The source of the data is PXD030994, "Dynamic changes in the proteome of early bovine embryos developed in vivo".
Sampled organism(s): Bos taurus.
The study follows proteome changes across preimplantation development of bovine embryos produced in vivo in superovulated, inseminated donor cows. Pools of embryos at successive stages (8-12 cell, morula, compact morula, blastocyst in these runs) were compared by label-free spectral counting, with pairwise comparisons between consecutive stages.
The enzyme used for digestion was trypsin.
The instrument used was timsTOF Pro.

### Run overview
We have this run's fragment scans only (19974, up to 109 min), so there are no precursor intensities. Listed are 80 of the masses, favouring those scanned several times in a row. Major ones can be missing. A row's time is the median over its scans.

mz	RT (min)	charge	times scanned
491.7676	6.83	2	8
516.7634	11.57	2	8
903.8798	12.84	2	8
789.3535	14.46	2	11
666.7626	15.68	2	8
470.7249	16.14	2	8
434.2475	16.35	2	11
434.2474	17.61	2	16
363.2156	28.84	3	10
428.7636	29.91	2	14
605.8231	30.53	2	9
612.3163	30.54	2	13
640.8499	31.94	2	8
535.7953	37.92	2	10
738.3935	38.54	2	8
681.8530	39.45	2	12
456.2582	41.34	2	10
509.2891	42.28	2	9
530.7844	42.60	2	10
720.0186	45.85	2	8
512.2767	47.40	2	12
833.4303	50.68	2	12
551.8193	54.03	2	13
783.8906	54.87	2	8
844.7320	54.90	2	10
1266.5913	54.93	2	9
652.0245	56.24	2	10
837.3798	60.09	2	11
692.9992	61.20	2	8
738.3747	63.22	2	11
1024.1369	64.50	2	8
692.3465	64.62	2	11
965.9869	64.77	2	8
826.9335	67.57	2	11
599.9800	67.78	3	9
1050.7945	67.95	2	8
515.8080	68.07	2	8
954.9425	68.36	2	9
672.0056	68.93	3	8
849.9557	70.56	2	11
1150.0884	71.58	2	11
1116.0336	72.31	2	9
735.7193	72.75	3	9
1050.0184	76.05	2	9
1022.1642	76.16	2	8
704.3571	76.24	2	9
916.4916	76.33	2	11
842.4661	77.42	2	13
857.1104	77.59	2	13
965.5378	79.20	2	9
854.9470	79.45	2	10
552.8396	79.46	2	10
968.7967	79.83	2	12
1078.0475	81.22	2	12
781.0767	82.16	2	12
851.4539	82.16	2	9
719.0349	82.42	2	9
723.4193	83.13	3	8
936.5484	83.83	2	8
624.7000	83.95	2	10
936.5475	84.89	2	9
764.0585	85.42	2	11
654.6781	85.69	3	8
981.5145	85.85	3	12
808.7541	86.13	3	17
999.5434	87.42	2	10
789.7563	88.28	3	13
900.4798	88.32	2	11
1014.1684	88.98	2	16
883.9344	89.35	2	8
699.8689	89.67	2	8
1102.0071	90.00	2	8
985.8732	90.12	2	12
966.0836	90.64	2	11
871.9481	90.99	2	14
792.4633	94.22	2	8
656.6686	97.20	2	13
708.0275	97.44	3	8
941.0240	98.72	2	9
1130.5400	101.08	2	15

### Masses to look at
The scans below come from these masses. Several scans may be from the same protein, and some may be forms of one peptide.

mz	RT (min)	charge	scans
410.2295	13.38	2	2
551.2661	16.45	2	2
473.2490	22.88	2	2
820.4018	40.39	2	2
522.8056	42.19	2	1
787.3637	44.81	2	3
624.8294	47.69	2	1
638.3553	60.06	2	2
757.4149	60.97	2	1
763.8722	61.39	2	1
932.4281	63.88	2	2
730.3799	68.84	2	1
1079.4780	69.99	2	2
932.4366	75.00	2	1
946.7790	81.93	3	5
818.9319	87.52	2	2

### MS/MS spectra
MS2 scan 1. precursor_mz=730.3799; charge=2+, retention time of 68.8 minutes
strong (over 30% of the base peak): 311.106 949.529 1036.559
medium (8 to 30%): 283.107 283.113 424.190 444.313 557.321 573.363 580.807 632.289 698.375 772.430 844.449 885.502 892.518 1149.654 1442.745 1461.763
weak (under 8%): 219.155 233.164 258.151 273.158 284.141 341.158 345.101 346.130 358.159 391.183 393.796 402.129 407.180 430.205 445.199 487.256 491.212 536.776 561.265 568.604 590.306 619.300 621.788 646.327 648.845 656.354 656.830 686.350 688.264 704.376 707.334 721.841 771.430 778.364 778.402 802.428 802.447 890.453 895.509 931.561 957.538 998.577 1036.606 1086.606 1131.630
Ions assigned: {"y4+": 444.313, "y5+ +E": 573.363, "y8+ +YGV": 892.518, "y9+ +G": 949.529, "y10+ +S": 1036.559, "y11+ +L": 1149.654, "b2+ +M(+15.99)Y": 311.106, "b3+ +L": 424.190, "y11-H2O+": 1131.630, "a2+": 283.113, "parent-CH4SO++": 698.375}
Suggested sequence: M(+15.99)YLSGYGVELAIK 0.99
Protein: UDP-glucose ceramide glucosyltransferase-like 1 (UGGT2, A0AAA9RVW3)

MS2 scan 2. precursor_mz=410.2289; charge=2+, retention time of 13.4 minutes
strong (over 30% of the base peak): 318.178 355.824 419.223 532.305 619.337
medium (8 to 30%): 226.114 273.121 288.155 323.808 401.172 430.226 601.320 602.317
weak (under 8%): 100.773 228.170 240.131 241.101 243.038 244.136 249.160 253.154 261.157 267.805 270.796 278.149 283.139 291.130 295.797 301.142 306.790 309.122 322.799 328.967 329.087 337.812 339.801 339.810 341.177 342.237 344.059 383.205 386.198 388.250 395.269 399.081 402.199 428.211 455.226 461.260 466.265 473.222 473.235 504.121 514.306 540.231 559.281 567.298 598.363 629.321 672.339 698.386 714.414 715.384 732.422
Ions assigned: {"y2+ +NK": 261.157, "y3+ +G": 318.178, "y4+ +T": 419.223, "y5+ +L": 532.305, "y6+ +S": 619.337, "y7+ +L": 732.422, "b3+ +SLS": 288.155, "y4-NH3+": 402.199, "y5-H2O+": 514.306, "y6-H2O+": 601.320, "y6-NH3+": 602.317, "y7-H2O+": 714.414}
Suggested sequence: SLSLTGNK 0.99
Protein: NACHT, LRR and PYD domains-containing protein 5 (NLRP5, Q647I9)

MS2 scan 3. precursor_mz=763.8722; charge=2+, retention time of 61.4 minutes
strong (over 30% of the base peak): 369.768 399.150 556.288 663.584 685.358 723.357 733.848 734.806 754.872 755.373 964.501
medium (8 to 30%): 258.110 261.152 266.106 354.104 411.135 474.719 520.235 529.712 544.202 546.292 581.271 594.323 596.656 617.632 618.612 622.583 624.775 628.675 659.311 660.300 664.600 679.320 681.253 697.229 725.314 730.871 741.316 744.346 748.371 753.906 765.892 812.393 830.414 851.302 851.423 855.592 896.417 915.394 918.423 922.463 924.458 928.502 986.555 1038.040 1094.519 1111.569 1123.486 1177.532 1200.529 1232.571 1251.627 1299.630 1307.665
Ions assigned: {"y2+ +NK": 261.152, "y5+ +YVA": 594.323, "y6+ +E": 723.357, "y7+ +Q": 851.423, "y8+ +L": 964.501, "y9+ +F": 1111.569, "y9++": 556.288, "b4-NH3+": 399.150, "b6-NH3+": 659.311, "b10-H2O+": 1177.532, "parent-H2O++": 754.872, "parent-NH3++": 755.373, "internal-QEYV": 520.235}
Suggested sequence: QTADFLQEYVANK 0.99
Protein: A-kinase anchoring protein 8 like (AKAP8L, F1MMW4)

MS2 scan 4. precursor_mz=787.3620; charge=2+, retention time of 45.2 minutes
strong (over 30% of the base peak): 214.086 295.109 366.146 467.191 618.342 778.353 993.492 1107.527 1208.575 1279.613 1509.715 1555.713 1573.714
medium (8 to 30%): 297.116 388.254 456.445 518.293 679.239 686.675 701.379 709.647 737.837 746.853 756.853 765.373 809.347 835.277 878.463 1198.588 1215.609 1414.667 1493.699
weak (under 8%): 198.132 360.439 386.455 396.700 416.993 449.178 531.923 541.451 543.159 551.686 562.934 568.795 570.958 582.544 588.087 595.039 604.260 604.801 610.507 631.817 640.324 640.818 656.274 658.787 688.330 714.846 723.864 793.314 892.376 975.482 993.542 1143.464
Ions assigned: {"y3+ +LQK": 388.254, "y5+ +TE": 618.342, "y6+ +M(+15.99)": 765.373, "y7+ +L": 878.463, "y8+ +D": 993.492, "y9+ +N": 1107.527, "y10+ +T": 1208.575, "y10++": 604.801, "y11+ +A": 1279.613, "b2+ +FM(+15.99)": 295.109, "b3+ +A": 366.146, "b4+ +T": 467.191, "b7+ +NDL": 809.347, "y6-CH4SO+": 701.379, "y8-H2O+": 975.482, "y11-CH4SO+": 1215.609, "b4-H2O+": 449.178, "b6-NH3+": 679.239, "b8-CH4SO+": 892.376, "parent-H2O++": 778.353, "parent+": 1573.714}
Suggested sequence: FM(+15.99)ATNDLM(+15.99)TELQK 0.99
Protein: Cullin-associated NEDD8-dissociated protein 1 (CAND1, A7MBJ5)

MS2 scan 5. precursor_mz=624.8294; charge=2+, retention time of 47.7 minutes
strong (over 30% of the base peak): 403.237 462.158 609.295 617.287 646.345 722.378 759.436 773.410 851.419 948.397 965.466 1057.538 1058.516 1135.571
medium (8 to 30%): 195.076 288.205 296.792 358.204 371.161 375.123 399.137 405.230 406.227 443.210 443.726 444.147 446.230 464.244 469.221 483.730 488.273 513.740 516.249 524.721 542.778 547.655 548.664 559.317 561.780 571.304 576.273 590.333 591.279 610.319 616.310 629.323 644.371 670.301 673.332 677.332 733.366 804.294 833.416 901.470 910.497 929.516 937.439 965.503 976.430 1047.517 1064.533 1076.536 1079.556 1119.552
Ions assigned: {"y4+": 446.230, "y5+ +Y": 609.295, "y6+ +L": 722.378, "y7+ +E": 851.419, "y8+ +N": 965.466, "y10+ +GL": 1135.571, "y7-H2O+": 833.416, "parent-NH3++": 616.310}
Suggested sequence: IGLNELYNGQK 0.99
Protein: Periostin (POSTN, D1Z308)

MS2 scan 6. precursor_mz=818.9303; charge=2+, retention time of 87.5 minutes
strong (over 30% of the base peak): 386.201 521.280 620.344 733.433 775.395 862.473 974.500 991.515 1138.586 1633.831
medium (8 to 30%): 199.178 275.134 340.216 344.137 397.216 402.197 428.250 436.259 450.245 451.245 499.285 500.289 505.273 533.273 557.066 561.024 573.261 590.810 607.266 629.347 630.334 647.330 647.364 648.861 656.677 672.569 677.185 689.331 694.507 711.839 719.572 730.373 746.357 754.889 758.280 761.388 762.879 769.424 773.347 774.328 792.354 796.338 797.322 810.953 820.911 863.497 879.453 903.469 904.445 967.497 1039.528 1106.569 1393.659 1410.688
Ions assigned: {"y3+ +FQR": 450.245, "y4+ +A": 521.280, "y5+ +V": 620.344, "y6+ +L": 733.433, "y7+ +E": 862.473, "y8+ +E": 991.515, "y9+ +F": 1138.586, "y12+ +SNA": 1410.688, "b4+": 428.250, "b5+ +A": 499.285, "b7+ +FE": 775.395, "b8+ +E": 904.445, "y8-NH3+": 974.500, "y12-NH3+": 1393.659, "a2+": 199.178, "internal-LSNA": 386.201}
Suggested sequence: LLSNAFEELVAFQR 0.99
Protein: DNA replication licensing factor MCM3 (MCM3, A4FUD9)

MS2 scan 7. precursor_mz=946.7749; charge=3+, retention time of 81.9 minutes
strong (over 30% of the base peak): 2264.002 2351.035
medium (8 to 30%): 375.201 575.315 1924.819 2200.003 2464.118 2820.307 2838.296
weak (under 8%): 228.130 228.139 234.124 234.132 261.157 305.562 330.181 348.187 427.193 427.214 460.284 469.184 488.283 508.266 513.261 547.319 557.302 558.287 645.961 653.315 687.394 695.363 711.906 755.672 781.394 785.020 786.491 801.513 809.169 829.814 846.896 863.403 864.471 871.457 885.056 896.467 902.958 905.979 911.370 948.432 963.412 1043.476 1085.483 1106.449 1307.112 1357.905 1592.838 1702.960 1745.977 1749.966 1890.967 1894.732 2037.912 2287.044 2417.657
Ions assigned: {"y10+": 1106.449, "y18+": 1924.819, "y19+ +L": 2037.912, "y21+ +PE": 2264.002, "y22+ +S": 2351.035, "y23+ +L": 2464.118, "b2+ +LN": 228.130, "b3+ +F": 375.201, "b4+ +L": 488.283, "b5+ +S": 575.315, "y21-CH4SO+": 2200.003, "y22-CH4SO+": 2287.044, "b5-H2O+": 557.302, "b5-NH3+": 558.287, "a5+": 547.319, "parent+": 2838.296, "internal-FL": 261.157, "internal-LSPE": 427.214}
Suggested sequence: LNFLSPELPAVSEFSTSETM(+15.99)GHSADR 0.90
Protein: Trifunctional enzyme subunit beta, mitochondrial (HADHB, O46629)

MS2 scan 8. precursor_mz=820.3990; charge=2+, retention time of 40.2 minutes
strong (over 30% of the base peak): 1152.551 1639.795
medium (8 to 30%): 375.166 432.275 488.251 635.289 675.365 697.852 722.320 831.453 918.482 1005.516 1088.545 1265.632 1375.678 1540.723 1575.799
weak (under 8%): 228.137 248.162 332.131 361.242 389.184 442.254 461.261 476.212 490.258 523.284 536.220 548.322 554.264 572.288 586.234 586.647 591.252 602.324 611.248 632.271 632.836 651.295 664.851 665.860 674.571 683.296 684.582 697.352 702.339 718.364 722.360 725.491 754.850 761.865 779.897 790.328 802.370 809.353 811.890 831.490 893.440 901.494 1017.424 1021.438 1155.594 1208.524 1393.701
Ions assigned: {"y2+ +TK": 248.162, "y3+ +L": 361.242, "y4+ +A": 432.275, "y6+ +EN": 675.365, "y8+ +GV": 831.453, "y9+ +S": 918.482, "y10+ +S": 1005.516, "y11+ +M(+15.99)": 1152.551, "y12+ +L": 1265.632, "y13+ +Q": 1393.701, "y13++": 697.352, "y14+ +M(+15.99)": 1540.723, "b3+ +VM(+15.99)Q": 375.166, "b4+ +L": 488.251, "b5+ +M(+15.99)": 635.289, "b6+ +S": 722.320, "b7+ +S": 809.353, "b11+": 1208.524, "y13-H2O+": 1375.678, "y14-H2O++": 761.865, "b8-CH4SO+": 802.370, "parent-NH3++": 811.890, "parent+": 1639.795, "internal-M(+15.99)QL": 389.184, "internal-QLM(+15.99)S": 476.212, "internal-M(+15.99)QLM(+15.99)": 536.220}
Suggested sequence: VM(+15.99)QLM(+15.99)SSGVENALTK 0.99
Protein: Perilipin-2 (PLIN2, Q9TUM6)

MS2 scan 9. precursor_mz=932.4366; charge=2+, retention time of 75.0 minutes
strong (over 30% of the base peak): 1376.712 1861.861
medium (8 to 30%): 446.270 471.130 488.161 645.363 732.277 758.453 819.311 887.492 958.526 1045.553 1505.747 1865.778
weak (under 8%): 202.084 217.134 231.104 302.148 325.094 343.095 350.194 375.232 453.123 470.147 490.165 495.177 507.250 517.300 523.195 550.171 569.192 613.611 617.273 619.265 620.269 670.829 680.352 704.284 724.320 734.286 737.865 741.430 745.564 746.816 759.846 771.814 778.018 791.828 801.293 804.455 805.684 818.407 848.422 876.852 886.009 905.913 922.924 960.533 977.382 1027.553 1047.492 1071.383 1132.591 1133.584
Ions assigned: {"y3+ +LSR": 375.232, "y4+ +A": 446.270, "y5+ +A": 517.300, "y6+ +Q": 645.363, "y7+ +I": 758.453, "y8+ +E": 887.492, "y9+ +A": 958.526, "y10+ +S": 1045.553, "y11+ +S": 1132.591, "y13+ +PF": 1376.712, "y14+ +E": 1505.747, "b4+": 488.161, "b6+ +PF": 732.277, "b7+ +S": 819.311, "b9+ +SA": 977.382, "y7-NH3+": 741.430, "y10-H2O+": 1027.553, "y13-NH3++": 680.352, "b4-H2O+": 470.147, "b4-NH3+": 471.130, "b7-H2O+": 801.293, "a2+": 202.084, "a6+": 704.284, "internal-PFSSAE": 619.265}
Suggested sequence: DNEEPFSSAEIQAALSR 0.99
Protein: DNA replication licensing factor MCM3 (MCM3, A4FUD9)

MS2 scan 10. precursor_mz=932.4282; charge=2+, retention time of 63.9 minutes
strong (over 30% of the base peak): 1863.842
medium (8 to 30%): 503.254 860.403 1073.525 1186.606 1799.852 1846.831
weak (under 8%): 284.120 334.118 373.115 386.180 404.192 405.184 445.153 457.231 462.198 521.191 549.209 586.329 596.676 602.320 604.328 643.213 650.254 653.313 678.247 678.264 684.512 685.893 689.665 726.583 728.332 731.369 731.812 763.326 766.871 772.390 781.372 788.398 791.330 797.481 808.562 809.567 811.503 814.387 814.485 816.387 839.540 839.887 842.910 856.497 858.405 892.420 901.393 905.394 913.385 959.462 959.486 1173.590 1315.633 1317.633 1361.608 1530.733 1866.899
Ions assigned: {"y3+ +NDR": 404.192, "y4+ +V": 503.254, "y5+ +V": 602.320, "y6+ +E": 731.369, "y7+ +E": 860.403, "y8+ +V": 959.486, "y9+ +N": 1073.525, "y10+ +L": 1186.606, "y11+ +E": 1315.633, "y13+ +QS": 1530.733, "b2+ +WM(+15.99)": 334.118, "b4+ +QS": 549.209, "b5+ +E": 678.247, "b6+ +L": 791.330, "b7+ +N": 905.394, "b11+": 1361.608, "y3-H2O+": 386.180, "b3-NH3+": 445.153, "a5+": 650.254, "parent+": 1863.842}
Suggested sequence: WM(+15.99)QSELNVEEVVNDR 0.99
Protein: Protein MIX23 (MIX23, A4FUI1)

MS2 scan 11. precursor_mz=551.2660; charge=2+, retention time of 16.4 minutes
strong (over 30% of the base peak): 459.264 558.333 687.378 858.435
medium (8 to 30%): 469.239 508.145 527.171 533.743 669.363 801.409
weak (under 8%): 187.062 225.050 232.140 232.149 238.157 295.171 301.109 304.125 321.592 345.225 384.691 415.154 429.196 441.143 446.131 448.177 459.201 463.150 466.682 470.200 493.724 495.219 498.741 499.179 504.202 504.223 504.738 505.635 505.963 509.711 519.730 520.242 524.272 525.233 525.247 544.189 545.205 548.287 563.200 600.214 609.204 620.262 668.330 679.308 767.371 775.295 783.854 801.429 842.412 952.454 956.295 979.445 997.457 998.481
Ions assigned: {"y2+ +GR": 232.140, "y3+ +I": 345.225, "y4+ +N": 459.264, "y5+ +V": 558.333, "y6+ +E": 687.378, "y7+ +N": 801.429, "y8+ +G": 858.435, "b3+ +DQG": 301.109, "b4+ +N": 415.154, "b5+ +E": 544.189, "y6-H2O+": 669.363, "b5-NH3+": 527.171}
Suggested sequence: DQGNEVNIGR 0.99
Protein: Beta-1,4-galactosyltransferase (B4GALT4, F6RH18)

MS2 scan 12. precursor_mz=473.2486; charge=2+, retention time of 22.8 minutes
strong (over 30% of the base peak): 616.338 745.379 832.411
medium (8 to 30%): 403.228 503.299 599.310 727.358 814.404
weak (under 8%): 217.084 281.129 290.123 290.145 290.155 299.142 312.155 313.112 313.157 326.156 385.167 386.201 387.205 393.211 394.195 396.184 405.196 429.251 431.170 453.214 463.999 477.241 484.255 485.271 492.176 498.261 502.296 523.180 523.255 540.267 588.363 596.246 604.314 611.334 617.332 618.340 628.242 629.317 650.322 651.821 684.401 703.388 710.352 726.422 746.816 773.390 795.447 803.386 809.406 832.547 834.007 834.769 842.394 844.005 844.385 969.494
Ions assigned: {"y2+ +DR": 290.145, "y3+ +I": 403.228, "y4+ +V": 502.296, "y5+ +N": 616.338, "y6+ +E": 745.379, "y7+ +S": 832.411, "y3-NH3+": 386.201, "y4-NH3+": 485.271, "y5-NH3+": 599.310, "y7-H2O+": 814.404, "b3-H2O+": 312.155}
Suggested sequence: LSENVIDR 0.99
Protein: MICOS complex subunit MIC19 (CHCHD3, Q5E9D3)

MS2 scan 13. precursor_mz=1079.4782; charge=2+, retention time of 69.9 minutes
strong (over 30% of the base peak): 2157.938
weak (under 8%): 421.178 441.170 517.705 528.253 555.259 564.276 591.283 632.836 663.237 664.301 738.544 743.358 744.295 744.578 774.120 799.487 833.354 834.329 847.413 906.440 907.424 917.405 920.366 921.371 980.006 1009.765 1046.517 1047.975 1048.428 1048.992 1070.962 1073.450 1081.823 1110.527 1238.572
Ions assigned: {"y4+": 564.276, "y7+ +VNE": 906.440, "y9+ +GF": 1110.527, "y10+ +Q": 1238.572, "b5+": 555.259, "b7+ +DY": 833.354, "b8+ +S": 920.366, "b9+ +Q": 1048.428, "y9-CH4SO+": 1046.517, "parent-NH3++": 1070.962, "parent+": 2157.938}
Suggested sequence: APEAWDYSQGFVNEEM(+15.99)IR 0.90
Protein: NADH-cytochrome b5 reductase 3 (CYB5R3, P07514)

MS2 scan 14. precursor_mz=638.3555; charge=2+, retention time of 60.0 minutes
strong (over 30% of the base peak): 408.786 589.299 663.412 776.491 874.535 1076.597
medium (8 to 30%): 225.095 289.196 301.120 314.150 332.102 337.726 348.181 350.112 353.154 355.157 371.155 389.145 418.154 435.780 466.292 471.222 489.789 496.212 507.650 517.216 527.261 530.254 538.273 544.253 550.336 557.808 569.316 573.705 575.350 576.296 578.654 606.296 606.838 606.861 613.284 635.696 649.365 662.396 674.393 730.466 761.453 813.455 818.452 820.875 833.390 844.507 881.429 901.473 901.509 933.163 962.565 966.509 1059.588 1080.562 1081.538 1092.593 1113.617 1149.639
Ions assigned: {"y4+": 550.336, "y5+ +L": 663.412, "y6+ +I": 776.491, "y8+ +GE": 962.565, "y9+ +N": 1076.597, "b3+ +AQN": 314.150, "b6+ +GEI": 613.284, "y9-NH3+": 1059.588, "b4-H2O+": 353.154}
Suggested sequence: AQNGEILYVLR 0.99
Protein: UDP-glucose ceramide glucosyltransferase-like 1 (UGGT2, A0AAA9RVW3)

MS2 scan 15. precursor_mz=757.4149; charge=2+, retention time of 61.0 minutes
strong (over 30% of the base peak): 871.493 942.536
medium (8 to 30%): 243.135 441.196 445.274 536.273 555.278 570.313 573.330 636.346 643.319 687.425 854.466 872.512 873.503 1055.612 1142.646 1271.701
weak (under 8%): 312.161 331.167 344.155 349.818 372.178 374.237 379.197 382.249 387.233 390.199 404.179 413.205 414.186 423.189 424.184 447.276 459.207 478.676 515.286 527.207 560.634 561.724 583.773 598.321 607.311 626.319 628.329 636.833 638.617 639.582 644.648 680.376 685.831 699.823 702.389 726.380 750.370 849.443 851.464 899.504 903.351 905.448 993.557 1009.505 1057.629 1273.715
Ions assigned: {"y3+ +QVK": 374.237, "y4+ +A": 445.274, "y5+ +Q": 573.330, "y8+ +GQL": 871.493, "y9+ +A": 942.536, "y10+ +L": 1055.612, "y11+ +S": 1142.646, "y12+ +E": 1271.701, "y12++": 636.346, "b2+ +EL": 243.135, "b3+ +E": 372.178, "b4+ +S": 459.207, "b6+ +LA": 643.319, "y8-NH3+": 854.466, "b4-H2O+": 441.196}
Suggested sequence: ELESLAGQLQAQVK 0.99
Protein: Golgin A2 (GOLGA2, A0A3Q1LTM9)

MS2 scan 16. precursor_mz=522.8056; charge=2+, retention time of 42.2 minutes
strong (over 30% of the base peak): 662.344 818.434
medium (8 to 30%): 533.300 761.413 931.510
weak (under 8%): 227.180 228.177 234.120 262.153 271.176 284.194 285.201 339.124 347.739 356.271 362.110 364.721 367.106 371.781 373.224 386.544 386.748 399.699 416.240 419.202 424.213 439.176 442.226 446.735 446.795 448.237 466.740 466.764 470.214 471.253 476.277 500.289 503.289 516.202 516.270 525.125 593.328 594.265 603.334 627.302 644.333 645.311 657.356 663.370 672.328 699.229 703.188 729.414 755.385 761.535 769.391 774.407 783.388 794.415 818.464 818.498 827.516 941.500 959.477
Ions assigned: {"y4+": 476.277, "y5+ +G": 533.300, "y6+ +E": 662.344, "y7+ +V": 761.413, "y8+ +G": 818.434, "y9+ +L": 931.510, "b2+ +LL": 227.180, "b3+ +G": 284.194, "y2-NH3+": 271.176, "y5-NH3+": 516.270, "y6-H2O+": 644.333, "y6-NH3+": 645.311}
Suggested sequence: LLGVEGSTLR 0.99
Protein: Unconventional myosin-Ic (MYO1C, Q27966)

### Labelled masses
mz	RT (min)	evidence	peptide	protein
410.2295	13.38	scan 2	SLSLTGNK	NLRP5
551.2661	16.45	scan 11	DQGNEVNIGR	B4GALT4
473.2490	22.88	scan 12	LSENVIDR	CHCHD3
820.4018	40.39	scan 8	VM(+15.99)QLM(+15.99)SSGVENALTK	PLIN2
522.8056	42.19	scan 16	LLGVEGSTLR	MYO1C
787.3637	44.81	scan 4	FM(+15.99)ATNDLM(+15.99)TELQK	CAND1
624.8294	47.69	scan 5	IGLNELYNGQK	POSTN
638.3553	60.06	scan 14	AQNGEILYVLR	UGGT2
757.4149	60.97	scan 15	ELESLAGQLQAQVK	GOLGA2
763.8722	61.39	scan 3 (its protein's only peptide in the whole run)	QTADFLQEYVANK	AKAP8L (rests on one peptide)
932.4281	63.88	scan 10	WM(+15.99)QSELNVEEVVNDR	MIX23
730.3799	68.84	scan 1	M(+15.99)YLSGYGVELAIK	UGGT2
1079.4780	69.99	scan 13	APEAWDYSQGFVNEEM(+15.99)IR	CYB5R3
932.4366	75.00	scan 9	DNEEPFSSAEIQAALSR	MCM3
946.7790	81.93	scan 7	LNFLSPELPAVSEFSTSETM(+15.99)GHSADR	HADHB
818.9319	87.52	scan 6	LLSNAFEELVAFQR	MCM3

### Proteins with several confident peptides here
- Scans 1 and 14: 2 peptides of UDP-glucose ceramide glucosyltransferase-like 1 (UGGT2, A0AAA9RVW3). These scans cover residues 204-214 and 225-237 of its 1517 residues.
- Scans 6 and 9: 2 peptides of DNA replication licensing factor MCM3 (MCM3, A4FUD9). These scans cover residues 65-78 and 775-791 of its 808 residues.